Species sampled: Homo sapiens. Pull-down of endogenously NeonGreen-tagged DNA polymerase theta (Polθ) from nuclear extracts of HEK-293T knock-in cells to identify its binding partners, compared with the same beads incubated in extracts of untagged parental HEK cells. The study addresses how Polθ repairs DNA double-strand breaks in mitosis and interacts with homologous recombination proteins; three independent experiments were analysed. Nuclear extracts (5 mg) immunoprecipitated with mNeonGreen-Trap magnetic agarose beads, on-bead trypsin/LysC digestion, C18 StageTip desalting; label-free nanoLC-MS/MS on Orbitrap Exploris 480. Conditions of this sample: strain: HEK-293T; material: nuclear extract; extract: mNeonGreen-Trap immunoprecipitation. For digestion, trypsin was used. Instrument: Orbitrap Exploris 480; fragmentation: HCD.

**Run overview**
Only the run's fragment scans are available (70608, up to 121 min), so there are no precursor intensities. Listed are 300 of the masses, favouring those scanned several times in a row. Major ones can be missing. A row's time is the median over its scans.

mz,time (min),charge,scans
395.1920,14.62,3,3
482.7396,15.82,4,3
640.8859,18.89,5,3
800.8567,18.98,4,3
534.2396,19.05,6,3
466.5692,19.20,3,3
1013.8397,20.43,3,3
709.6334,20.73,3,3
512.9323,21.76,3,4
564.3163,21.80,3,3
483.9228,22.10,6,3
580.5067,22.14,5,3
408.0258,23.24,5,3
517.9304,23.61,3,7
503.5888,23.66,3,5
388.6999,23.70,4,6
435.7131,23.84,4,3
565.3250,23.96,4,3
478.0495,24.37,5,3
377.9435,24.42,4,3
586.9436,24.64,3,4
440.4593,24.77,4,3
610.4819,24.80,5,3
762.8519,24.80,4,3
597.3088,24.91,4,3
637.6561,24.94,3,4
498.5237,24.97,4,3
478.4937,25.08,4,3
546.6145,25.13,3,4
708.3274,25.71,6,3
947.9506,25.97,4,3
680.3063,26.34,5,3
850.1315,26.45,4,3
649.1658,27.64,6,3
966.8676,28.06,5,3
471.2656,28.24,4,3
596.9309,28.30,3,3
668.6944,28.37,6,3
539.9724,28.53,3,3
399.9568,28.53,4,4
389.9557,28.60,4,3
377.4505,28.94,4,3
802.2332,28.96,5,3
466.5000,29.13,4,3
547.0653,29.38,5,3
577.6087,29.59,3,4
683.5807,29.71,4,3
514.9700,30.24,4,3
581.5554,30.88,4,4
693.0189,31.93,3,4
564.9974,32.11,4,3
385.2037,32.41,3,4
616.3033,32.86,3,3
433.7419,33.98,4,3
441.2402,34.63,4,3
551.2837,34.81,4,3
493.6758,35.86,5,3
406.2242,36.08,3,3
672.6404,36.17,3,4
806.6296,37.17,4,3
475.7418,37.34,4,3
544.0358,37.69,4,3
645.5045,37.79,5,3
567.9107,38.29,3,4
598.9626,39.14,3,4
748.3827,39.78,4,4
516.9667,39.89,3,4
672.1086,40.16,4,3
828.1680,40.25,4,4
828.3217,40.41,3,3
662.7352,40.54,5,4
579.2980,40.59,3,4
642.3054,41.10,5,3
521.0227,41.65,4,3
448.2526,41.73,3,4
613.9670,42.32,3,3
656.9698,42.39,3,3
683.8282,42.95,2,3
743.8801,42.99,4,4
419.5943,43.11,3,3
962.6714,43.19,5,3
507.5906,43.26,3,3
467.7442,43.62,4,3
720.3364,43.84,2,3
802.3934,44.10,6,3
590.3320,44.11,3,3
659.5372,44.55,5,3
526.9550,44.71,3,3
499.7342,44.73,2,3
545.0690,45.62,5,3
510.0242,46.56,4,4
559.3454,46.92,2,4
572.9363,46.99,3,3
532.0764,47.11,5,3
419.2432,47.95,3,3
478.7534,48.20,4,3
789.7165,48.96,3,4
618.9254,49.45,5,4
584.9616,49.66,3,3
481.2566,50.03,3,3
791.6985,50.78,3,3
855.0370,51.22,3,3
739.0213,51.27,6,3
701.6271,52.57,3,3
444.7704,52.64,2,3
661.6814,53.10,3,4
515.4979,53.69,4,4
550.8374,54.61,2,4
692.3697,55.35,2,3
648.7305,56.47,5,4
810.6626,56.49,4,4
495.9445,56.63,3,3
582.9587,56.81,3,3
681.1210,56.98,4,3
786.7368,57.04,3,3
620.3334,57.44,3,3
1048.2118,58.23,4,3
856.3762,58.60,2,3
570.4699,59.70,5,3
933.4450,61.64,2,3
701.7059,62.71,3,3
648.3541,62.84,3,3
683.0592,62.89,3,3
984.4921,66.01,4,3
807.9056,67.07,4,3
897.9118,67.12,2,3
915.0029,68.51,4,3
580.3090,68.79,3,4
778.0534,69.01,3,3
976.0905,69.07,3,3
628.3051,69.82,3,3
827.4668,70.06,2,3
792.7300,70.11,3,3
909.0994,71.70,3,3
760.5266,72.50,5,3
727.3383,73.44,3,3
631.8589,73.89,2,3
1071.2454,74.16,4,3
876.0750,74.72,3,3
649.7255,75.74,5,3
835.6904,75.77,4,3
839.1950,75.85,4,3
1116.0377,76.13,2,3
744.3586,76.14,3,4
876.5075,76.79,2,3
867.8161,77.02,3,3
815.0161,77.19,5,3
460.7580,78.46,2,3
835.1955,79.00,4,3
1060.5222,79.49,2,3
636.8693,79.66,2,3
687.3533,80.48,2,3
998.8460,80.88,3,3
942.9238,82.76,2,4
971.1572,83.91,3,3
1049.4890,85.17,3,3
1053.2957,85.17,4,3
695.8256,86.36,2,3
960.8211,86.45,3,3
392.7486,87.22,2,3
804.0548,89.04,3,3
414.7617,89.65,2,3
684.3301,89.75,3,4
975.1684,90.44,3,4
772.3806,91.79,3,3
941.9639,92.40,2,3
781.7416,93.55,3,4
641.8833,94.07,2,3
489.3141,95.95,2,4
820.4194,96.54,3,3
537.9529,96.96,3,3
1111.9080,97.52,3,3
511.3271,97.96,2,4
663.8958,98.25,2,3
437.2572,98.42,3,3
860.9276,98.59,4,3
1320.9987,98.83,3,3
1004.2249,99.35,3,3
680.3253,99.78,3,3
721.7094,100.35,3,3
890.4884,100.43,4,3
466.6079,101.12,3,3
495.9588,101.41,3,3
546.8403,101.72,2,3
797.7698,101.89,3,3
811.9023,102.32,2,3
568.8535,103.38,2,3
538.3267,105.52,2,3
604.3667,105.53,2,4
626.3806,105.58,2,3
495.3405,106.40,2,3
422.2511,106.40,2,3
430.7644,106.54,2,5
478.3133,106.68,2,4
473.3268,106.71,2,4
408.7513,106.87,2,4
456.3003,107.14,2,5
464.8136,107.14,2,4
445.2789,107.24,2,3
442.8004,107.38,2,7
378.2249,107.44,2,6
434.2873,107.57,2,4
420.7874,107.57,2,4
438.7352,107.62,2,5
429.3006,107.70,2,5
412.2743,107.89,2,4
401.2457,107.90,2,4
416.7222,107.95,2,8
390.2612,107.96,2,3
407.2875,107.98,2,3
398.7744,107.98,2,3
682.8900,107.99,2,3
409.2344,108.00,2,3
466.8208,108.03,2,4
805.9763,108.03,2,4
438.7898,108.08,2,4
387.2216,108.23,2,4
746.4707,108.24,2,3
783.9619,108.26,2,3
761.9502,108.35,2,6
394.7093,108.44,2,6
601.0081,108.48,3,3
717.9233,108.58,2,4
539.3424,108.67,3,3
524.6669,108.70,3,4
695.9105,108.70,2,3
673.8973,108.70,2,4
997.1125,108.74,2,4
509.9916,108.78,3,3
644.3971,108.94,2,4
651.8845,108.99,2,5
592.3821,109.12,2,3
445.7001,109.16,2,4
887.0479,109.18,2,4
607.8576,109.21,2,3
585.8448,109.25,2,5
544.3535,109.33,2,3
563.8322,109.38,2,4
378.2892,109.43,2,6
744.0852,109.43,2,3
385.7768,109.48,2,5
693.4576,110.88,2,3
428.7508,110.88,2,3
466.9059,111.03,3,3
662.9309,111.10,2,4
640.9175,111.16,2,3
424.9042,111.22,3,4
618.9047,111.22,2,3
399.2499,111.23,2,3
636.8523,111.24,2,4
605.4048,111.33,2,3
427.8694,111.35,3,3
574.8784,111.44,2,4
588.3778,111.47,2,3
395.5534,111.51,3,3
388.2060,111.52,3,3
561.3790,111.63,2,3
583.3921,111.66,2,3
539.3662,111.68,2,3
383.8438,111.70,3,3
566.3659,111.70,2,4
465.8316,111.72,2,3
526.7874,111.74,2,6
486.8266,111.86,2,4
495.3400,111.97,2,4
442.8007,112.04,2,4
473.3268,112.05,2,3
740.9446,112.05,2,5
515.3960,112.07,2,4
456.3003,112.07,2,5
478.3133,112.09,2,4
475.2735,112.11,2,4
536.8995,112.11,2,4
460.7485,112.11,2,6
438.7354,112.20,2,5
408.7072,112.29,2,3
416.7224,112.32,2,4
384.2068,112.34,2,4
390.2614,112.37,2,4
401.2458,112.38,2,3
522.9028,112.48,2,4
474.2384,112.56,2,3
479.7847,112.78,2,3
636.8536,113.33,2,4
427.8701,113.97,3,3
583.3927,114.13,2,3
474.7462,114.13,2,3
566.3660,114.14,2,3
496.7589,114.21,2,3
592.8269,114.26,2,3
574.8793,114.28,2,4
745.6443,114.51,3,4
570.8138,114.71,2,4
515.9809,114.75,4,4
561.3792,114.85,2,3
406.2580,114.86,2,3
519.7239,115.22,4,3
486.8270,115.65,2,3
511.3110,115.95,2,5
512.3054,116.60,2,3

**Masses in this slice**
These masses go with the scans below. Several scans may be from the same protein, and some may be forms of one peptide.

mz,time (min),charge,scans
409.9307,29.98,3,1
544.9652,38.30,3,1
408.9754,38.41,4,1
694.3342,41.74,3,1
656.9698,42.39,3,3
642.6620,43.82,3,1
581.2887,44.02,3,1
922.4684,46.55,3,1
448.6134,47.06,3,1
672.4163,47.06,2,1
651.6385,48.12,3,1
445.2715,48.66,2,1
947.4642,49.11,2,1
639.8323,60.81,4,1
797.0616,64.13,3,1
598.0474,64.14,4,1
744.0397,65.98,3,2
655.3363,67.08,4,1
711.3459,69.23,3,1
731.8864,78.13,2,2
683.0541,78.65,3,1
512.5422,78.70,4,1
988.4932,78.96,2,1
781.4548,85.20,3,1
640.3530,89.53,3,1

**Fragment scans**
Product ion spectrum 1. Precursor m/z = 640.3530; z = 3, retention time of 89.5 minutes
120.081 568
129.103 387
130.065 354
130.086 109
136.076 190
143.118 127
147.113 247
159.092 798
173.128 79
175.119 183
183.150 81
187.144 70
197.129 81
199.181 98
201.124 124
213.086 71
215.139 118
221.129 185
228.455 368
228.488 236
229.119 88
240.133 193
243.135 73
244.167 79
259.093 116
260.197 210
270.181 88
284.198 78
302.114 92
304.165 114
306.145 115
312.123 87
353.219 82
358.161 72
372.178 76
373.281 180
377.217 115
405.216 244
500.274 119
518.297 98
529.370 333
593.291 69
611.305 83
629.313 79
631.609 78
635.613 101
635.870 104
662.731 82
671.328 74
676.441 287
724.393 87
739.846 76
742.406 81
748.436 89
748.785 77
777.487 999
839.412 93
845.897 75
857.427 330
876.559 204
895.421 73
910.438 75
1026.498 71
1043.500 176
Annotation:
120.081  imm(F)
129.103  y(1)-H2O
130.086  y(1)-NH3
147.113  y(1)
159.092  imm(W)
173.128  internal-VT-CO
187.144  y(3)++
201.124  internal-VT
215.139  internal-LE-CO
229.119  internal-ID
240.133  b(2)-H2O
243.135  internal-LE
259.093  internal-EE
260.197  y(2)
270.181  internal-GVI
302.114  internal-DW
304.165  internal-FGV
306.145  internal-TFG
353.219  b(3)-H2O
358.161  internal-EID
372.178  internal-LEE
373.281  y(3)
405.216  internal-VTFG
500.274  b(4)
529.370  y(5)
611.305  b(5)-H2O
629.313  b(5)
676.441  y(6)
724.393  b(6)-H2O
742.406  b(6)
777.487  y(7)
839.412  b(7)-H2O
857.427  b(7)
876.559  y(8)
1043.500  b(8)
Proposed peptide: EKLEEIDWVTFGVILK (high, 99%)

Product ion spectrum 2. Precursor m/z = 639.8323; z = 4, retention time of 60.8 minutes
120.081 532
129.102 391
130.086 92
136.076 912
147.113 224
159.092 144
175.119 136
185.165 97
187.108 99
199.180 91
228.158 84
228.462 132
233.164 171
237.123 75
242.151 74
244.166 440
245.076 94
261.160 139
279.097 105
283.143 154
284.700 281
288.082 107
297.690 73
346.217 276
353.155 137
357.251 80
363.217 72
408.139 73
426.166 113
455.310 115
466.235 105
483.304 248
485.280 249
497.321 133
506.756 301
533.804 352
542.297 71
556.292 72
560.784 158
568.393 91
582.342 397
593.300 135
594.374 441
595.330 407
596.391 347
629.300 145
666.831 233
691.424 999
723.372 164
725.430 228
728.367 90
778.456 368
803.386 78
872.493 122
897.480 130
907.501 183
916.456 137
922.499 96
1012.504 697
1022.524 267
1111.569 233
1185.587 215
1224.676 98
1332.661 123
Annotation:
120.081  imm(F)
129.102  y(1)-H2O
130.086  y(1)-NH3
136.076  imm(Y)
147.113  y(1)
233.164  internal-LF-CO
242.151  b(5)++
244.166  y(2)
245.076  internal-DE
261.160  internal-LF
279.097  internal-YD
288.082  internal-GDD
297.690  y(5)++
346.217  y(6)++
363.217  b(7)++
408.139  internal-YDE
426.166  internal-FYD
455.310  a(5)
483.304  b(5)
497.321  y(4)
506.756  b(10)++
556.292  b(11)++
568.393  a(6)
593.300  y(10)++
594.374  y(5)
596.391  b(6)
666.831  y(11)++
691.424  y(6)
723.372  y(12)++
725.430  b(7)
778.456  y(7)
897.480  b(9)
907.501  y(8)
916.456  y(16)++
1012.504  b(10)
1022.524  y(9)
1111.569  b(11)
1185.587  y(10)
1224.676  b(12)
1332.661  y(11)
Proposed peptide: LGRGVLEGDDVLFYDESPPPRPK (high, 99%)

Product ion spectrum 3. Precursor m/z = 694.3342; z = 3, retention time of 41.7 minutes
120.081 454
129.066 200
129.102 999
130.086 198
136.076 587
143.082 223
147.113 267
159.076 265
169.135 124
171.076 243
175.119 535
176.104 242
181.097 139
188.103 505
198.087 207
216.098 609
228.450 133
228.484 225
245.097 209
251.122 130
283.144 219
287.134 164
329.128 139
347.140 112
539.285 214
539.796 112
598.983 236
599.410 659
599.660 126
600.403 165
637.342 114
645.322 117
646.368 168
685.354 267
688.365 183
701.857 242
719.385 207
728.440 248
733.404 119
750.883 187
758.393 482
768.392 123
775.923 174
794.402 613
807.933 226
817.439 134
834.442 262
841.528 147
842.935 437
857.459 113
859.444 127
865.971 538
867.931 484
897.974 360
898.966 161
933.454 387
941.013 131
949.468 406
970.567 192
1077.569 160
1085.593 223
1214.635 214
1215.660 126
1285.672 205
Annotation:
120.081  imm(F)
129.102  y(1)-H2O
130.086  y(1)-NH3
147.113  y(1)
188.103  a(2)
198.087  b(2)-H2O
216.098  b(2)
287.134  internal-SQA
329.128  b(3)-H2O
347.140  b(3)
728.440  y(6)
750.883  y(13)++
794.402  y(14)++
841.528  y(7)
867.931  y(15)++
933.454  y(16)++
970.567  y(8)
1085.593  y(9)
1214.635  y(10)
1285.672  y(11)
Proposed peptide: NTMFSSQAEDELEPARKK (high, 99%)

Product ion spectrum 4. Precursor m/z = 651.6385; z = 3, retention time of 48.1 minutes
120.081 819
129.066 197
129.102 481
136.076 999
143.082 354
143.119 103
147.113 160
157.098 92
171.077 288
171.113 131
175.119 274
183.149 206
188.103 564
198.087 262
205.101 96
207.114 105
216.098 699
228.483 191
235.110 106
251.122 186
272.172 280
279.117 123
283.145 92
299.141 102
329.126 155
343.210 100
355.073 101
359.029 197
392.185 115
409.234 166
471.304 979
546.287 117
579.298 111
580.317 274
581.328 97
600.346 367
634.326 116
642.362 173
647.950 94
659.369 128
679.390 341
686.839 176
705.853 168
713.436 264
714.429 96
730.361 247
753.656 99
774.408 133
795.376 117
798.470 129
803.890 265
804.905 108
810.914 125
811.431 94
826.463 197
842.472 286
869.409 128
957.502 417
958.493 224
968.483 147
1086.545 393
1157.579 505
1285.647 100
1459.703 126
Against scan 3, the neutral mass is about 128.09 Da lighter. The peaks in common include scan 3's b(2) and y(1). Moved by the same mass: scan 3's y(6) to 600.346 (y(5) here), y(7) to 713.436 (y(6) here), y(8) to 842.472 (y(7) here), y(9) to 957.502 (y(8) here), y(10) to 1086.545 (y(9) here).
Annotation:
120.081  imm(F)
129.102  y(1)-H2O
147.113  y(1)
188.103  a(2)
198.087  b(2)-H2O
216.098  b(2)
251.122  internal-MF-CO
279.117  internal-MF
329.126  b(3)-H2O
471.304  y(4)
579.298  y(10)++
600.346  y(5)
686.839  y(12)++
713.436  y(6)
730.361  y(13)++
795.376  y(14)-NH3++
803.890  y(14)++
842.472  y(7)
869.409  y(15)++
957.502  y(8)
1086.545  y(9)
1157.579  y(10)
1285.647  y(11)
1459.703  y(13)
Proposed peptide: NTMFSSQAEDELEPARK (high, 99%)

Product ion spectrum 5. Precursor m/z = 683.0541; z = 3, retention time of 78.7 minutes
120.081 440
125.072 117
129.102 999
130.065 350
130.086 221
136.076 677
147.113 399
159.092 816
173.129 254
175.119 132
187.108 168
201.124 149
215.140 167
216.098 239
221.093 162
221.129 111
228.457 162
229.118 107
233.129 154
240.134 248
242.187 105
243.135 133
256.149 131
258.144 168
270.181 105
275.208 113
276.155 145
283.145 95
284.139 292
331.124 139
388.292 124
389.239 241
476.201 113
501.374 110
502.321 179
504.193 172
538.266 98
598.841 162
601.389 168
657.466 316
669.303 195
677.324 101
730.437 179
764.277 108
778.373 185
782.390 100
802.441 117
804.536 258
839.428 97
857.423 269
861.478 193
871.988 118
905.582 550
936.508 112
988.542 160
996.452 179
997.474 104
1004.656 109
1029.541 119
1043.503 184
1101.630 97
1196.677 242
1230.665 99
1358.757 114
Compared with scan 1, the neutral mass is about 128.10 Da heavier. The peaks in common include that scan's b(7), b(8) and y(1). Shifted by that mass: that scan's y(2) to 388.292 (y(3) here), y(3) to 501.374 (y(4) here), y(5) to 657.466 (y(6) here), y(6) to 804.536 (y(7) here), y(7) to 905.582 (y(8) here).
Annotation:
120.081  imm(F)
129.102  y(1)-H2O
130.086  y(1)-NH3
147.113  y(1)
159.092  imm(W)
240.134  b(2)-H2O
258.144  b(2)
270.181  internal-GVI
275.208  y(2)
388.292  y(3)
501.374  y(4)
657.466  y(6)
804.536  y(7)
857.423  b(7)
905.582  y(8)
1004.656  y(9)
1043.503  b(8)
Proposed peptide: EKLEEIDWVTFGVILKK (high, 99%)

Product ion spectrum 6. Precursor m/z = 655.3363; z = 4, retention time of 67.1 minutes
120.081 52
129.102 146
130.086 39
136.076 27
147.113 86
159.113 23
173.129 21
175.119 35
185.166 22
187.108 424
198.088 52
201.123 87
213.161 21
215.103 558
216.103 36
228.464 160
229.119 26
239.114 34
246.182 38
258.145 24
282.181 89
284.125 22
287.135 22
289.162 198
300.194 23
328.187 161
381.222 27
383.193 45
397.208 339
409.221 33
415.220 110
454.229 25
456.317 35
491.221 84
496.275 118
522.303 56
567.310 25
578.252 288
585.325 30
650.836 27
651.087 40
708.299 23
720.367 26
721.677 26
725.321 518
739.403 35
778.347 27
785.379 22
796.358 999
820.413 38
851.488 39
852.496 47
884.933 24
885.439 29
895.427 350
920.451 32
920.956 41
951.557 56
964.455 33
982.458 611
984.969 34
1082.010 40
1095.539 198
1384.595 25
Annotation:
120.081  imm(F)
129.102  y(1)-H2O
130.086  y(1)-NH3
136.076  imm(Y)
147.113  y(1)
239.114  b(2)
246.182  y(2)
381.222  b(7)-H2O++
409.221  b(4)
456.317  y(4)
522.303  b(5)
650.836  parent-H2O++++
651.087  parent-NH3++++
720.367  y(11)++
721.677  b(18)+++
820.413  y(13)++
884.933  y(14)++
885.439  y(14)++ iso1
920.451  y(15)++
920.956  y(15)++ iso1
984.969  y(16)++
1082.010  b(18)++
Proposed peptide: HTGILKEAEAEMQERYFEPLVK (fairly high, 90%)
Probable co-eluting peptide: DVLSVAFSSDNR [z=2] - y(1) 175.119, b(2) 215.103, y(2) 289.162, b(3) 328.187, b(4) 415.220, y(4) 491.221, y(5) 578.252, b(6) 585.325, y(6) 725.321, y(7) 796.358, y(8) 895.427, y(9) 982.458, y(10) 1095.539

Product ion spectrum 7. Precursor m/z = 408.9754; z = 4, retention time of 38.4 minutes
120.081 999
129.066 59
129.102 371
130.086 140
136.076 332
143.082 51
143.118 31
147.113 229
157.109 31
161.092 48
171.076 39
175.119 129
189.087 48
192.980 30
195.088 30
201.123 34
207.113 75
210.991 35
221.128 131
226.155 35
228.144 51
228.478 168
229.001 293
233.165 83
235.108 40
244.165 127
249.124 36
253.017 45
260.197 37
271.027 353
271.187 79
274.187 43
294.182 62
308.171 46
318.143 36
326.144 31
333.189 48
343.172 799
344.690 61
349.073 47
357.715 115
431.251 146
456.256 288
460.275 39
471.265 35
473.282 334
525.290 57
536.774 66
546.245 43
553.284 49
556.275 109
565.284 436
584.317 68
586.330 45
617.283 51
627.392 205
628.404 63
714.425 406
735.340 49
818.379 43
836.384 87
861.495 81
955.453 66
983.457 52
Annotation:
120.081  imm(F)
129.102  y(1)-H2O
130.086  y(1)-NH3
147.113  y(1)
161.092  internal-ST-CO
171.076  internal-ST-H2O
189.087  internal-ST
207.113  internal-FS-CO
221.128  internal-TF-CO
226.155  y(2)-H2O
228.144  b(2)
235.108  internal-FS
244.165  y(2)
249.124  internal-TF
326.144  b(3)-NH3
343.172  b(3)
357.715  y(7)++
431.251  y(8)++
456.256  b(4)
525.290  y(10)++
584.317  b(5)
627.392  y(6)
714.425  y(7)
861.495  y(8)
Proposed peptide: RADLQSTFSGGRIPK (high, 99%)

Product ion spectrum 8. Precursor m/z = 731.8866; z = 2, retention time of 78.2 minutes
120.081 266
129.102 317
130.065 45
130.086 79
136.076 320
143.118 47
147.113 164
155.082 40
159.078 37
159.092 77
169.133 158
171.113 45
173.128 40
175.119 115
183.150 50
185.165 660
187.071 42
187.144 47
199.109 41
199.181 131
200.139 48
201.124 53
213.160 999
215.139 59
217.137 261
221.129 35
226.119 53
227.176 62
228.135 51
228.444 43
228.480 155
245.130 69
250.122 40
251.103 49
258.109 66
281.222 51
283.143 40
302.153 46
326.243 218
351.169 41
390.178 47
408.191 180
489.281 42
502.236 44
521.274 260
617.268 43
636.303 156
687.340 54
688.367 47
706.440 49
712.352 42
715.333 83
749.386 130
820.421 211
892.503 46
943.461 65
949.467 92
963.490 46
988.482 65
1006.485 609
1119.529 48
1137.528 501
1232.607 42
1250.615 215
Annotation:
129.102  y(1)-H2O
130.086  y(1)-NH3
143.118  internal-LG-CO
147.113  y(1)
159.078  internal-GT
171.113  internal-LG
185.165  a(2)
187.071  internal-GE
199.181  internal-LI-CO
213.160  b(2)
217.137  internal-IM-CO
227.176  internal-LI
245.130  internal-IM
250.122  y(2)
258.109  internal-GEA
302.153  internal-IMG
326.243  b(3)
351.169  y(3)
390.178  y(4)-H2O
408.191  y(4)
521.274  y(5)
636.303  y(6)
749.386  y(7)
820.421  y(8)
949.467  y(9)
988.482  y(10)-H2O
1006.485  y(10)
1137.528  y(11)
1232.607  y(12)-H2O
1250.615  y(12)
Proposed peptide: VLIMGEALDLGTCK (high, 99%)

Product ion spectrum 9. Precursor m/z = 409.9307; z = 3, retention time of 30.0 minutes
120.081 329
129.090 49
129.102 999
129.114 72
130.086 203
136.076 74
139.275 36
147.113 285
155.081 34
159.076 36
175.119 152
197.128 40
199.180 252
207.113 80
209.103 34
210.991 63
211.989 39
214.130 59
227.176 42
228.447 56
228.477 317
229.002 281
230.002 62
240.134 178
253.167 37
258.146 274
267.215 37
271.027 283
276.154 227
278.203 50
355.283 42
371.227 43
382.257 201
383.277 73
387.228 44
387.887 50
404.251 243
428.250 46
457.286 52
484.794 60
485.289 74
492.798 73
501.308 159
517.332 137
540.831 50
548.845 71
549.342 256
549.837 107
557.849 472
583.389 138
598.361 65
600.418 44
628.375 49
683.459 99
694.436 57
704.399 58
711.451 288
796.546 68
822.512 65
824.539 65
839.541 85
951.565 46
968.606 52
Annotation:
129.102  y(1)-H2O
129.114  imm(R)
130.086  y(1)-NH3
147.113  y(1)
199.180  a(2)
227.176  b(2)
258.146  y(2)-H2O
276.154  y(2)
355.283  a(3)
371.227  internal-IKE
383.277  b(3)
387.228  y(3)-NH3
404.251  y(3)
492.798  y(8)-NH3++
501.308  y(8)++
517.332  y(4)
548.845  y(9)-H2O++
549.342  y(9)-NH3++
557.849  y(9)++
583.389  b(5)
683.459  a(6)
711.451  b(6)
824.539  b(7)
Proposed peptide: LIRLSQIKEK (high, 99%)

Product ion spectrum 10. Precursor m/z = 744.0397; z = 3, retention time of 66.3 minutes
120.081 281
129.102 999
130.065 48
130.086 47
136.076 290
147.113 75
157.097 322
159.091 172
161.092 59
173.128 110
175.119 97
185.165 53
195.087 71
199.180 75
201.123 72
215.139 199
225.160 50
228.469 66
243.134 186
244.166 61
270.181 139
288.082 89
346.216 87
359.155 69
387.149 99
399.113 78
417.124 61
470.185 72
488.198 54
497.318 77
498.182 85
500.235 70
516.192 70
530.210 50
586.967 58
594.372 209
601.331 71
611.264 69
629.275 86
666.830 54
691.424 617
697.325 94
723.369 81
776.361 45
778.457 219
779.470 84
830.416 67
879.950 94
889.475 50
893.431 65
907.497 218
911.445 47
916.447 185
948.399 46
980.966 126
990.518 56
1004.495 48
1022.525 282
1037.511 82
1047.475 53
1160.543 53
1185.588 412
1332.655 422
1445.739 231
Relative to scan 2, this peptide measures about 326.20 Da lighter. Recurring here: that scan's y(7), y(8), y(9), y(10), y(11), y(11)++, y(12)++ and y(16)++. Shifted by that mass: scan 2's b(5) to 157.097 (b(2) here), b(6) to 270.181 (b(3) here).
Annotation:
120.081  imm(F)
129.102  a(2)
130.086  y(1)-NH3
136.076  imm(Y)
147.113  y(1)
157.097  b(2)
215.139  internal-LE-CO
243.134  internal-LE
244.166  y(2)
270.181  b(3)
288.082  internal-GDD
346.216  y(6)++
387.149  internal-GDDV
417.124  internal-EGDD
497.318  y(4)
594.372  y(5)
666.830  y(11)++
691.424  y(6)
723.369  y(12)++
778.457  y(7)
830.416  y(14)++
907.497  y(8)
916.447  y(16)++
980.966  y(17)++
1022.525  y(9)
1037.511  y(18)++
1185.588  y(10)
1332.655  y(11)
1445.739  y(12)
Proposed peptide: GVLEGDDVLFYDESPPPRPK (high, 99%)

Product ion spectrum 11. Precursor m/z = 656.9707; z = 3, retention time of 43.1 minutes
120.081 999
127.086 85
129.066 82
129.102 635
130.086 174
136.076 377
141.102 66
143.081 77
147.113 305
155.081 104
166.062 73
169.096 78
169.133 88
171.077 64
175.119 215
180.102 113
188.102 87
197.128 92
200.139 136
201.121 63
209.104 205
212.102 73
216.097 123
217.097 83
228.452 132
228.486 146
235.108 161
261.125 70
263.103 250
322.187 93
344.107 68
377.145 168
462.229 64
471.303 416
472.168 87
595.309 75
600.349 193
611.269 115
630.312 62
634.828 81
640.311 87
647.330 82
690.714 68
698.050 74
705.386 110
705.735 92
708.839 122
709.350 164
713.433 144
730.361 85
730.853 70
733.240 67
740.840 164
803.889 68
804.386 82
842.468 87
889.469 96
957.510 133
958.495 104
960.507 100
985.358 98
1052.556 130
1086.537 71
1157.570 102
Relative to scan 4, this peptide measures about 16.00 Da heavier. The peaks in common include scan 4's y(5), y(6), y(7), y(8), y(9), y(10), y(13)++ and y(14)++.
Annotation:
120.081  imm(F)
129.102  y(1)-H2O
130.086  y(1)-NH3
147.113  y(1)
188.102  a(2)
216.097  b(2)
471.303  y(4)
600.349  y(5)
713.433  y(6)
730.361  y(13)++
803.889  y(14)++
804.386  y(14)++ iso1
842.468  y(7)
957.510  y(8)
1086.537  y(9)
1157.570  y(10)
Proposed peptide: NTM(+15.99)FSSQAEDELEPARK (high, 99%)

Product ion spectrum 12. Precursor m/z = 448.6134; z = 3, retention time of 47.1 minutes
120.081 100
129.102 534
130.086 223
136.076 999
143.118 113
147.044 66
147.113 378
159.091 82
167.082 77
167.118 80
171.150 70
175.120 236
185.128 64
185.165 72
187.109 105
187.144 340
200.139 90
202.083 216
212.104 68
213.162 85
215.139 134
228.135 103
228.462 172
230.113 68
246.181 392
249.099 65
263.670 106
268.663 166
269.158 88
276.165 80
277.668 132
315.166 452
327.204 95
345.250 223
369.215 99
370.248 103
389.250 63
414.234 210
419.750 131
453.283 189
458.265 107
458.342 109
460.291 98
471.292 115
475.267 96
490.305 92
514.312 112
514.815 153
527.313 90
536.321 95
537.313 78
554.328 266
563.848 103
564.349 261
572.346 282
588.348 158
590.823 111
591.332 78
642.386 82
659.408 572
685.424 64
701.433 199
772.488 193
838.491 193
Annotation:
129.102  y(1)-H2O
130.086  y(1)-NH3
147.113  y(1)
246.181  y(2)
277.668  b(5)-H2O++
315.166  internal-LSN
327.204  internal-NLV
345.250  y(3)
370.248  b(3)
414.234  internal-SNLV
453.283  b(4)-H2O
471.292  b(4)
554.328  b(5)-H2O
572.346  b(5)
642.386  y(6)-NH3
659.408  y(6)
685.424  b(6)
772.488  y(7)
Proposed peptide: KIQTTLSNLVVK (high, 99%)
Probable co-eluting peptide: YDVQHLQTALR [z=3] - y(1) 175.120, y(4) 460.291, y(5) 588.348, y(6) 701.433, y(7) 838.491

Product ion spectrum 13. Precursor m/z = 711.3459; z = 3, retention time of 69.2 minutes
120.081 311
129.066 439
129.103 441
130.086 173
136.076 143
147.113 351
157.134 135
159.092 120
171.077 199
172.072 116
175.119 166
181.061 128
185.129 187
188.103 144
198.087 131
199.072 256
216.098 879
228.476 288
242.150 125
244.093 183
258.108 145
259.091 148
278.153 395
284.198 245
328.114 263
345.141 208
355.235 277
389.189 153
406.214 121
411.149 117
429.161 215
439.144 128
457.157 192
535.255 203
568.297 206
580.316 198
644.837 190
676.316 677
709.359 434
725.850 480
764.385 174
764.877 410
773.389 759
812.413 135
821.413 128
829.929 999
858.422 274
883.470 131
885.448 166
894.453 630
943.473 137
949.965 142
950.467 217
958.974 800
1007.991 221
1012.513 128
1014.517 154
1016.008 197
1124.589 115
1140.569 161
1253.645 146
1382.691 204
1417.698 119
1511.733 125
Annotation:
129.103  y(1)-H2O
130.086  y(1)-NH3
147.113  y(1)
188.103  a(2)
198.087  b(2)-H2O
199.072  b(2)-NH3
216.098  b(2)
242.150  internal-LQ
244.093  internal-NE
258.108  internal-QE
259.091  internal-EE
278.153  y(2)
328.114  b(3)-NH3
345.141  b(3)
389.189  y(3)-NH3
406.214  y(3)
457.157  b(4)-NH3
535.255  y(4)
580.316  y(9)++
644.837  y(10)++
709.359  y(11)++
764.385  y(12)-H2O++
764.877  y(12)-NH3++
773.389  y(12)++
821.413  y(13)-NH3++
829.929  y(13)++
885.448  y(14)-H2O++
894.453  y(14)++
949.965  y(15)-H2O++
950.467  y(15)-NH3++
958.974  y(15)++
Proposed peptide: TNEELQEELRNLQEQMK (high, 99%)

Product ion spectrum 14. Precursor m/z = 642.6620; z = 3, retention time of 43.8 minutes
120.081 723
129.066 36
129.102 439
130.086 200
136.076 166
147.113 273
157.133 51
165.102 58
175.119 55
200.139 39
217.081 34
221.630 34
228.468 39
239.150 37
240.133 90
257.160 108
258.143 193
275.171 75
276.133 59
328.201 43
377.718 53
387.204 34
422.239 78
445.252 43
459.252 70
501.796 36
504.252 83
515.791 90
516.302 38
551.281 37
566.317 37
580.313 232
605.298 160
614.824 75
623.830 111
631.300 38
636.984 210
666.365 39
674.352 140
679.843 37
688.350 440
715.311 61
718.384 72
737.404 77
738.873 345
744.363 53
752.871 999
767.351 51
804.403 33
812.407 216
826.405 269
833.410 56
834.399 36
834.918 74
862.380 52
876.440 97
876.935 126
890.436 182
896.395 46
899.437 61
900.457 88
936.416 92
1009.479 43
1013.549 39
Annotation:
120.081  imm(F)
129.102  y(1)-H2O
130.086  y(1)-NH3
136.076  imm(Y)
147.113  y(1)
217.081  internal-ES
221.630  b(3)++
257.160  y(2)-H2O
258.143  y(2)-NH3
275.171  y(2)
276.133  internal-FQ
377.718  b(6)++
422.239  y(3)
459.252  b(7)++
515.791  b(8)++
551.281  y(4)
580.313  b(9)++
614.824  b(10)-H2O++
623.830  b(10)++
636.984  parent-NH3+++
666.365  b(5)-NH3
679.843  b(11)-NH3++
688.350  b(11)++
737.404  b(6)-NH3
744.363  b(12)-NH3++
752.871  b(12)++
767.351  y(6)
826.405  b(13)++
876.440  y(14)-H2O++
876.935  y(14)-H2O++ iso1
890.436  b(14)++
896.395  y(7)
1009.479  y(8)
1013.549  b(8)-NH3
Proposed peptide: RREQLAYLESEEFQK (high, 99%)
Probable co-eluting peptide: FSHQASGFQCDLTTNNR [z=3] - y(1) 175.119, y(4) 504.252, y(5) 605.298, b(7) 715.311, y(6) 718.384, y(7) 833.410, b(8) 862.380, y(8) 936.416

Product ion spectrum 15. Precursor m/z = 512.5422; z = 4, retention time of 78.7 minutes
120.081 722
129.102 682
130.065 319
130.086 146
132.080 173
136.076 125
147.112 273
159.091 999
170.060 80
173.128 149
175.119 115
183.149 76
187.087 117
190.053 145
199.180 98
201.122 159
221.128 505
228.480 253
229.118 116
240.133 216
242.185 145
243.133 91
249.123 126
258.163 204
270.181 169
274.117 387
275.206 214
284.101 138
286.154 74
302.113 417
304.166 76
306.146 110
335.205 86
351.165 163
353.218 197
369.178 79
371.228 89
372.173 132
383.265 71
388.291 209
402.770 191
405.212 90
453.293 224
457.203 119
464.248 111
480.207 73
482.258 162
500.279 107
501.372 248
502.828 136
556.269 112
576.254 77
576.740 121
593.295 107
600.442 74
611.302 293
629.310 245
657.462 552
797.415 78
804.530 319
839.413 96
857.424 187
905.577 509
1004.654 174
The same neutral mass as scan 5, at another charge and at about the same time. Shared peaks include that scan's y(1), y(2), y(3), y(4), y(6), y(7), y(8) and y(9).
Annotation:
120.081  imm(F)
129.102  y(1)-H2O
130.086  y(1)-NH3
147.112  y(1)
159.091  imm(W)
173.128  internal-VT-CO
201.122  internal-VT
221.128  internal-TF-CO
229.118  internal-ID
240.133  b(2)-H2O
242.185  internal-KL
243.133  internal-LE
249.123  internal-TF
270.181  internal-GVI
274.117  internal-DW-CO
275.206  y(2)
286.154  internal-WV
302.113  internal-DW
304.166  internal-FGV
306.146  internal-TFG
353.218  b(3)-H2O
371.228  b(3)
372.173  internal-LEE
383.265  internal-GVIL
388.291  y(3)
402.770  y(7)++
405.212  internal-VTFG
453.293  y(8)++
482.258  b(4)-H2O
501.372  y(4)
502.828  y(9)++
600.442  y(5)
611.302  b(5)-H2O
629.310  b(5)
657.462  y(6)
804.530  y(7)
839.413  b(7)-H2O
857.424  b(7)
905.577  y(8)
1004.654  y(9)
Proposed peptide: EKLEEIDWVTFGVILKK (high, 99%)

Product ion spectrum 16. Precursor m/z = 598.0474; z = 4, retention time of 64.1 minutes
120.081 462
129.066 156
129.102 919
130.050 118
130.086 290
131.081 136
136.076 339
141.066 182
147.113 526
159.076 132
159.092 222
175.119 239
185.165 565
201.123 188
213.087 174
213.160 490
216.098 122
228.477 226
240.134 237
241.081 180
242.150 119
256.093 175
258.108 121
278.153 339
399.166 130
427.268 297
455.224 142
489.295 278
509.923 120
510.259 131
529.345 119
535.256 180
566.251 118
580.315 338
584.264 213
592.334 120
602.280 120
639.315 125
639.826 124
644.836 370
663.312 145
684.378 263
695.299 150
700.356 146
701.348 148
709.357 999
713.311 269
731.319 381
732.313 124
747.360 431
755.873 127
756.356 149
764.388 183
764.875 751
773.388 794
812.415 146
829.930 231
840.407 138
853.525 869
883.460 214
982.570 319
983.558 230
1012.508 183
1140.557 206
Against scan 13, the neutral mass is about 257.14 Da heavier. Recurring here: that scan's y(1), y(2), y(4), y(9)++, y(10)++, y(11)++, y(12)++ and y(13)++. Moved by the same mass: that scan's b(3) to 602.280 (b(5) here).
Annotation:
129.102  y(1)-H2O
130.086  y(1)-NH3
147.113  y(1)
240.134  b(2)-H2O
278.153  y(2)
455.224  b(4)-H2O
535.256  y(4)
580.315  y(9)++
584.264  b(5)-H2O
602.280  b(5)
644.836  y(10)++
663.312  y(5)
700.356  y(11)-H2O++
709.357  y(11)++
713.311  b(6)-H2O
731.319  b(6)
764.388  y(12)-H2O++
764.875  y(12)-NH3++
773.388  y(12)++
829.930  y(13)++
Proposed peptide: EKTNEELQEELRNLQEQMK (high, 99%)

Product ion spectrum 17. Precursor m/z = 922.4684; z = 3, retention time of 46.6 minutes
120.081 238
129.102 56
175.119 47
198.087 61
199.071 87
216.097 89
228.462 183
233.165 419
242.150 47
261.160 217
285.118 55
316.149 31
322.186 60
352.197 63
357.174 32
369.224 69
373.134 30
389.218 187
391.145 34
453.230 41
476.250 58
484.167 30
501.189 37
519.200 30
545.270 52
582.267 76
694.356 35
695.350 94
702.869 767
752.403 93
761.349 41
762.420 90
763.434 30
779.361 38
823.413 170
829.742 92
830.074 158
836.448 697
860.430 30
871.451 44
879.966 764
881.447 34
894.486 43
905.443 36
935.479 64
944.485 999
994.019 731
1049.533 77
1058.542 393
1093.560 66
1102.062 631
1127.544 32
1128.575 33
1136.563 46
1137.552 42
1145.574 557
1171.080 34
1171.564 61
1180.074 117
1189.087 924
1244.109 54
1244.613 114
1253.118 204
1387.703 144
Annotation:
120.081  imm(F)
175.119  y(1)
198.087  internal-QS-H2O
216.097  internal-QS
233.165  a(2)
242.150  internal-LQ
261.160  b(2)
316.149  internal-SEV
352.197  y(3)-NH3
369.224  y(3)
389.218  b(3)
391.145  internal-SSSE
476.250  b(4)
545.270  b(5)-H2O
694.356  y(13)-NH3++
702.869  y(13)++
752.403  y(14)++
761.349  b(7)-H2O
762.420  y(7)
779.361  b(7)
836.448  y(16)++
871.451  y(17)-NH3++
879.966  y(17)++
935.479  y(18)-H2O++
944.485  y(18)++
994.019  y(19)++
1049.533  y(20)-H2O++
1058.542  y(20)++
1102.062  y(21)++
1136.563  y(22)-H2O++
1145.574  y(22)++
1180.074  y(23)-H2O++
1189.087  y(23)++
1244.109  y(24)-H2O++
1244.613  y(24)-NH3++
1253.118  y(24)++
1387.703  y(13)-NH3
Proposed peptide: FLQSSSEVESPAVPSSSRQPPAQPPR (high, 99%)

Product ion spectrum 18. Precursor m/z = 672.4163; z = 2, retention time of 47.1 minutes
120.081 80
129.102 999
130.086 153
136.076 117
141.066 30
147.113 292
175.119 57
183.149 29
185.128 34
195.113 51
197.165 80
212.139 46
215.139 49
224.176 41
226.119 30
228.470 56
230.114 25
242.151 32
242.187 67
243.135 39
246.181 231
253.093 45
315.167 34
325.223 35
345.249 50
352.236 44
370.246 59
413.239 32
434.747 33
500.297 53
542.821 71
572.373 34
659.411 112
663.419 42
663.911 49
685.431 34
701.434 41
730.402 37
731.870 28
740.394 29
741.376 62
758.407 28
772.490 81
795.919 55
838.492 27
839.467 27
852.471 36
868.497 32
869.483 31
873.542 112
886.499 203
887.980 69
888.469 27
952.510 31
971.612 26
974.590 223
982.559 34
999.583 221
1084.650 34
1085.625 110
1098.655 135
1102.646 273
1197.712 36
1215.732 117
The same neutral mass as scan 12, in a different charge state and at about the same time. Shared peaks include scan 12's b(3), b(6), y(1), y(2), y(3), y(6) and y(7).
Annotation:
129.102  y(1)-H2O
130.086  y(1)-NH3
147.113  y(1)
215.139  internal-TL
224.176  b(2)-H2O
230.114  internal-QT
242.151  internal-IQ
242.187  b(2)
246.181  y(2)
315.167  internal-LSN
345.249  y(3)
352.236  b(3)-H2O
370.246  b(3)
434.747  b(8)-H2O++
500.297  b(9)++
542.821  y(10)-H2O++
572.373  y(5)
659.411  y(6)
663.419  parent-H2O++
663.911  parent-NH3++
685.431  b(6)
772.490  y(7)
868.497  b(8)-H2O
869.483  b(8)-NH3
873.542  y(8)
886.499  b(8)
974.590  y(9)
982.559  b(9)-NH3
999.583  b(9)
1085.625  y(10)-NH3
1098.655  b(10)
1102.646  y(10)
1197.712  b(11)
1215.732  y(11)
Proposed peptide: KIQTTLSNLVVK (high, 99%)

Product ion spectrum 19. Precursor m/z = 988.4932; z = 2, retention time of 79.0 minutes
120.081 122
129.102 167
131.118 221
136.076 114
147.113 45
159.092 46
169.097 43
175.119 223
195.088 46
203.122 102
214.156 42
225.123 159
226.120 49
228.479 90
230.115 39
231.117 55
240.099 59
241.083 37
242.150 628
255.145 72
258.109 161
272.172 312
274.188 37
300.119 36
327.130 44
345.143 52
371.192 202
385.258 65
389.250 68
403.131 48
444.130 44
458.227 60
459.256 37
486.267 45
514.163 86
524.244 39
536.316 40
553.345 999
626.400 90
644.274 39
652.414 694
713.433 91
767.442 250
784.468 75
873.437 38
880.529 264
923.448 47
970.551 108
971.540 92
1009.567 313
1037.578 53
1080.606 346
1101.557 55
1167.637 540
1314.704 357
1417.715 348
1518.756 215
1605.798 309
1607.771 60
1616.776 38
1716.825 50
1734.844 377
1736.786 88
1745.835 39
Annotation:
120.081  imm(F)
169.097  internal-PA
175.119  y(1)
214.156  a(2)
225.123  b(2)-NH3
230.115  internal-QE-CO
240.099  internal-QE-H2O
242.150  b(2)
255.145  y(2)-NH3
258.109  internal-QE
272.172  y(2)
327.130  internal-QES-H2O
345.143  internal-QES
371.192  b(3)
385.258  y(3)
458.227  b(4)
536.316  y(5)-NH3
553.345  y(5)
644.274  b(6)-H2O
652.414  y(6)
767.442  y(7)
880.529  y(8)
923.448  y(17)-NH3++
1009.567  y(9)
1080.606  y(10)
1167.637  y(11)
1314.704  y(12)
1417.715  y(13)
1518.756  y(14)
1605.798  y(15)
1716.825  y(16)-H2O
1734.844  y(16)
Proposed peptide: IQESTCFSAELDVPALPR (high, 99%)

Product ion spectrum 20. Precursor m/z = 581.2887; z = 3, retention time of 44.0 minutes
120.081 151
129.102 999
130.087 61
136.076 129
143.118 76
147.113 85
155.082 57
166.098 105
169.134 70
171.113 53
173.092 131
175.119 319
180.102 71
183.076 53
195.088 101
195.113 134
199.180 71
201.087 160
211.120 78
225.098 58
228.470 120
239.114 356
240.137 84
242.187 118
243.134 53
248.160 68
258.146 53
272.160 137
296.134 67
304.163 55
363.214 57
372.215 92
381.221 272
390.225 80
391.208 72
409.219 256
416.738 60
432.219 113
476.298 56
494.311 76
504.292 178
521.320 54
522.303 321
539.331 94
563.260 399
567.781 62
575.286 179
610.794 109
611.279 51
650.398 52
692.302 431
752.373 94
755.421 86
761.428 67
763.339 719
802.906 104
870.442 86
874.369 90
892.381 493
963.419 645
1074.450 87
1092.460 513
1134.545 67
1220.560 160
Compared with scan 6, this peptide measures about 876.47 Da lighter. Recurring here: that scan's b(2), b(4) and b(5).
Annotation:
143.118  internal-GI-CO
171.113  internal-GI
173.092  internal-EA-CO
175.119  y(1)
183.076  internal-EA-H2O
201.087  internal-EA
211.120  a(2)
239.114  b(2)
242.187  internal-LK
258.146  internal-KE
272.160  internal-TGI
296.134  b(3)
304.163  y(2)
381.221  b(7)-H2O++
390.225  b(7)++
391.208  b(4)-H2O
409.219  b(4)
416.738  b(8)-H2O++
432.219  y(3)
494.311  a(5)
504.292  b(5)-H2O
522.303  b(5)
563.260  y(4)
575.286  parent-H2O+++
650.398  b(6)
692.302  y(5)
752.373  y(13)++
761.428  b(7)-H2O
763.339  y(6)
802.906  y(14)++
874.369  y(7)-H2O
892.381  y(7)
963.419  y(8)
1074.450  y(9)-H2O
1092.460  y(9)
1220.560  y(10)
Proposed peptide: HTGILKEAEAEMQER (high, 99%)

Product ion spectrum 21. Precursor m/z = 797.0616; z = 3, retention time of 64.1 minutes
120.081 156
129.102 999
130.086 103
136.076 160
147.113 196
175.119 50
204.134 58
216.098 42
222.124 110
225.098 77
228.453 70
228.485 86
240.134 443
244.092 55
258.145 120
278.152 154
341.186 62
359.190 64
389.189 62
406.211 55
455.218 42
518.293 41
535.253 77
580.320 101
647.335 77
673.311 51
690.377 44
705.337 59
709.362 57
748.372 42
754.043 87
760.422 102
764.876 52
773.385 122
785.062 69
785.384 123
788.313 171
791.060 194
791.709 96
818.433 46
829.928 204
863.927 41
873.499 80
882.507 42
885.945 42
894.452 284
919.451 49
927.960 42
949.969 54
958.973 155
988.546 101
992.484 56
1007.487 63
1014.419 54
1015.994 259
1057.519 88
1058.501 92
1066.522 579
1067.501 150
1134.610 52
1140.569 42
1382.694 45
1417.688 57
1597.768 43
The same neutral mass as scan 16, in a different charge state and at about the same time. Recurring here: that scan's y(1), y(2), y(4), y(9)++, y(11)++, y(12)++ and y(13)++.
Annotation:
129.102  y(1)-H2O
130.086  y(1)-NH3
147.113  y(1)
216.098  internal-TN
240.134  b(2)-H2O
244.092  internal-NE
258.145  b(2)
278.152  y(2)
341.186  b(3)-H2O
359.190  b(3)
389.189  y(3)-NH3
406.211  y(3)
455.218  b(4)-H2O
535.253  y(4)
580.320  y(9)++
709.362  y(11)++
754.043  y(18)+++
764.876  y(12)-NH3++
773.385  y(12)++
791.060  parent-H2O+++
829.928  y(13)++
863.927  b(14)++
885.945  y(14)-NH3++
894.452  y(14)++
919.451  b(15)-NH3++
927.960  b(15)++
949.969  y(15)-H2O++
958.973  y(15)++
992.484  b(16)++
1007.487  y(16)-NH3++
1015.994  y(16)++
1057.519  y(17)-H2O++
1066.522  y(17)++
Proposed peptide: EKTNEELQEELRNLQEQMK (high, 99%)

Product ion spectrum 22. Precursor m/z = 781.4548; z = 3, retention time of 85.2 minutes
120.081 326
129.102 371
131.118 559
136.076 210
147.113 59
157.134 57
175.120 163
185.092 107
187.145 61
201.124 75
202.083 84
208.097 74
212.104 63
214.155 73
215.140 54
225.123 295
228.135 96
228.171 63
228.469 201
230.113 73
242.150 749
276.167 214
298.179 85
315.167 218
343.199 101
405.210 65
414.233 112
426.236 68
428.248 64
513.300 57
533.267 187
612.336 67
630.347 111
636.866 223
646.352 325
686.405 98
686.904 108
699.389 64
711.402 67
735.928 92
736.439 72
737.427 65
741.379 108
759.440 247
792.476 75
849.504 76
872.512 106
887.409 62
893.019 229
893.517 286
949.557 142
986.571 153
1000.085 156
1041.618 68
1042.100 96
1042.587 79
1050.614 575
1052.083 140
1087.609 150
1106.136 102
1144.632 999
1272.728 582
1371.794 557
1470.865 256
Annotation:
175.120  y(1)
187.145  internal-TL-CO
201.124  internal-LS
202.083  internal-SN
212.104  internal-QT-H2O
214.155  a(2)
215.140  internal-TL
225.123  b(2)-NH3
228.135  internal-NL
228.171  internal-VK
230.113  internal-QT
242.150  b(2)
276.167  y(2)
315.167  y(5)-NH3++
343.199  b(3)
405.210  y(3)
414.233  internal-SNLV
426.236  b(4)-H2O
428.248  y(7)-NH3++
533.267  y(4)
636.866  y(11)++
646.352  y(5)
686.405  y(12)++
686.904  y(12)++ iso1
735.928  y(13)++
741.379  b(7)-NH3
759.440  y(6)
792.476  y(14)++
849.504  y(15)++
872.512  y(7)
893.019  y(16)++
893.517  y(16)++ iso1
949.557  y(17)++
986.571  y(8)
1000.085  y(18)++
1041.618  y(19)-H2O++
1042.100  y(19)-NH3++
1050.614  y(19)++
1087.609  y(9)
1106.136  y(20)-NH3++
1144.632  y(10)
1272.728  y(11)
1371.794  y(12)
1470.865  y(13)
Proposed peptide: IQTTLSNLVVKGTNLIIQETR at M+1 (high, 99%)

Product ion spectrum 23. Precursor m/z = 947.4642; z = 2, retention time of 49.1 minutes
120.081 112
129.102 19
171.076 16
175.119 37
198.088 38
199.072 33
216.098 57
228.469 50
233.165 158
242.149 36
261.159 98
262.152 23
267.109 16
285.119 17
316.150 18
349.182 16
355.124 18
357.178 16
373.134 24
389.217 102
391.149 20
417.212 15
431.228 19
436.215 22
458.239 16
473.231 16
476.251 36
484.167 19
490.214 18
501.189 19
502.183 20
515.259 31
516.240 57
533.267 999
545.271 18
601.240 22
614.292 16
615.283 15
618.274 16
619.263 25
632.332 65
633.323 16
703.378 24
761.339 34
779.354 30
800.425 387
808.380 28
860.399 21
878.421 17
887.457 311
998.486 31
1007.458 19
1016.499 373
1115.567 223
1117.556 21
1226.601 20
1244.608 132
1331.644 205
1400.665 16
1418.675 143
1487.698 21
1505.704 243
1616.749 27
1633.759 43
Against scan 17, the neutral mass is about 871.47 Da lighter. Shared peaks include that scan's b(2), b(3), b(4), b(7) and y(1).
Annotation:
120.081  imm(F)
175.119  y(1)
198.088  internal-QS-H2O
216.098  internal-QS
233.165  a(2)
242.149  internal-LQ
261.159  b(2)
262.152  y(2)
316.150  internal-SEV
349.182  y(3)
389.217  b(3)
436.215  y(4)
458.239  b(4)-H2O
476.251  b(4)
515.259  y(5)-H2O
516.240  y(5)-NH3
533.267  y(5)
545.271  b(5)-H2O
614.292  y(12)-NH3++
632.332  y(6)
703.378  y(7)
761.339  b(7)-H2O
779.354  b(7)
800.425  y(8)
808.380  y(16)-H2O++
878.421  b(8)
887.457  y(9)
998.486  y(10)-H2O
1007.458  b(9)
1016.499  y(10)
1115.567  y(11)
1226.601  y(12)-H2O
1244.608  y(12)
1331.644  y(13)
1400.665  y(14)-H2O
1418.675  y(14)
1487.698  y(15)-H2O
1505.704  y(15)
1616.749  y(16)-NH3
1633.759  y(16)
Proposed peptide: FLQSSSEVESPAVPSSSR (high, 99%)

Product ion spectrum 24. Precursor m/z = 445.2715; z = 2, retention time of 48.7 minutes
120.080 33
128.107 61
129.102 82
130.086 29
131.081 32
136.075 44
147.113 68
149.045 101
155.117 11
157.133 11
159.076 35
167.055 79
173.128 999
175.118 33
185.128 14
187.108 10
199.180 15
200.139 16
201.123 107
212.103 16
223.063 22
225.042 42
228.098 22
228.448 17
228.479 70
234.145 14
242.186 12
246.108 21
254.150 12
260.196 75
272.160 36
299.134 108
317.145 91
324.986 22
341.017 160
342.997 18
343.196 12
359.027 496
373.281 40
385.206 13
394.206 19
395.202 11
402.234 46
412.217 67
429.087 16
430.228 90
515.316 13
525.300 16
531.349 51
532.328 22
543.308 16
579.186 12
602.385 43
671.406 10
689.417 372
Annotation:
129.102  y(1)-H2O
130.086  y(1)-NH3
131.081  internal-SA-CO
147.113  y(1)
157.133  internal-AL-CO
159.076  internal-SA
173.128  a(2)
185.128  internal-AL
201.123  b(2)
228.098  internal-SAS-H2O
242.186  y(2)-H2O
246.108  internal-SAS
254.150  internal-ISA-H2O
260.196  y(2)
272.160  internal-ISA
317.145  internal-SASA
343.196  internal-ASAL
373.281  y(3)
531.349  y(5)
602.385  y(6)
671.406  y(7)-H2O
689.417  y(7)
Proposed peptide: SISASALLK (high, 99%)

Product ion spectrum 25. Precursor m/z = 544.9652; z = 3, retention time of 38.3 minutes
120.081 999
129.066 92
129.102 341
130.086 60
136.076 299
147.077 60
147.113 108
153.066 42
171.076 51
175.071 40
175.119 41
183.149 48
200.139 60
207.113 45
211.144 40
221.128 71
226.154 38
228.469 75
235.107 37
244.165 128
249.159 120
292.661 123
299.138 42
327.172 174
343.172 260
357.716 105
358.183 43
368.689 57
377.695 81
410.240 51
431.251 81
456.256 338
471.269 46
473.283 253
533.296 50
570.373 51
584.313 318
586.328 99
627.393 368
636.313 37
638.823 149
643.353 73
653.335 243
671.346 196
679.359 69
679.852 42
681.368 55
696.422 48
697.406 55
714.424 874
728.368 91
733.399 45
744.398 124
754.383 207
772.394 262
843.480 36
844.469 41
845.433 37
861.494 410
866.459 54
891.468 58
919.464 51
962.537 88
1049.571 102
Same neutral mass as scan 7, at another charge and at about the same time. Recurring here: scan 7's b(5), y(1), y(2), y(6), y(7), y(7)++, y(8) and y(8)++.
Annotation:
120.081  imm(F)
129.102  y(1)-H2O
130.086  y(1)-NH3
147.113  y(1)
183.149  internal-IP-CO
207.113  internal-FS-CO
211.144  internal-IP
226.154  y(2)-H2O
235.107  internal-FS
244.165  y(2)
292.661  b(5)++
327.172  b(6)-H2O++
343.172  b(3)
357.716  y(7)++
358.183  internal-SGGR
377.695  b(7)-H2O++
431.251  y(8)++
456.256  b(4)
570.373  y(5)
584.313  b(5)
627.393  y(6)
638.823  b(12)++
643.353  a(6)
653.335  b(6)-H2O
671.346  b(6)
714.424  y(7)
744.398  a(7)
754.383  b(7)-H2O
772.394  b(7)
843.480  y(8)-H2O
844.469  y(8)-NH3
861.494  y(8)
891.468  a(8)
919.464  b(8)
962.537  y(9)
1049.571  y(10)
Proposed peptide: RADLQSTFSGGRIPK (high, 99%)

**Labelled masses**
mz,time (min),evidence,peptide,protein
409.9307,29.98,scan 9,LIRLSQIKEK,MCM10
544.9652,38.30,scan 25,RADLQSTFSGGRIPK,MCM10
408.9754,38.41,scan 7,RADLQSTFSGGRIPK,MCM10
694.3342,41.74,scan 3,NTMFSSQAEDELEPARKK,MCM10
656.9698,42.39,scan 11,NTM(+15.99)FSSQAEDELEPARK,MCM10
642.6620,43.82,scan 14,RREQLAYLESEEFQK,MCM10
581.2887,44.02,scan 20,HTGILKEAEAEMQER,MCM10
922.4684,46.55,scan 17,FLQSSSEVESPAVPSSSRQPPAQPPR,MCM10
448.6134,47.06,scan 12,KIQTTLSNLVVK,MCM10
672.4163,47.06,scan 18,KIQTTLSNLVVK,MCM10
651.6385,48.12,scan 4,NTMFSSQAEDELEPARK,MCM10
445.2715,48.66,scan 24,SISASALLK,MCM10
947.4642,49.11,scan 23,FLQSSSEVESPAVPSSSR,MCM10
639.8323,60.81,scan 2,LGRGVLEGDDVLFYDESPPPRPK,MCM10
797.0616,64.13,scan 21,EKTNEELQEELRNLQEQMK,MCM10
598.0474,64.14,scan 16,EKTNEELQEELRNLQEQMK,MCM10
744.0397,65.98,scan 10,GVLEGDDVLFYDESPPPRPK,MCM10
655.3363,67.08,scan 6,HTGILKEAEAEMQERYFEPLVK,MCM10
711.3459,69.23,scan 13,TNEELQEELRNLQEQMK,MCM10
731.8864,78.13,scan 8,VLIMGEALDLGTCK,MCM10
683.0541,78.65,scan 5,EKLEEIDWVTFGVILKK,MCM10
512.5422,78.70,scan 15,EKLEEIDWVTFGVILKK,MCM10
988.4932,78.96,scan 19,IQESTCFSAELDVPALPR,MCM10
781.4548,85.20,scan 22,IQTTLSNLVVKGTNLIIQETR at M+1,MCM10
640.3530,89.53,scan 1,EKLEEIDWVTFGVILK,MCM10

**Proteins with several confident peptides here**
- Scans 1, 2, 3, 4, 5, 6, 7, 8, 9, 10, 11, 12, 13, 14, 15, 16, 17, 18, 19, 20, 21, 22, 23, 24 and 25: 20 peptides of Protein MCM10 homolog (MCM10, Q7L590). These scans cover residues 109-127, 168-185, 274-283, 287-303, 378-391, 427-441, 482-503, 555-563, 584-609, 628-650, 701-733 and 741-762 of its 875 residues.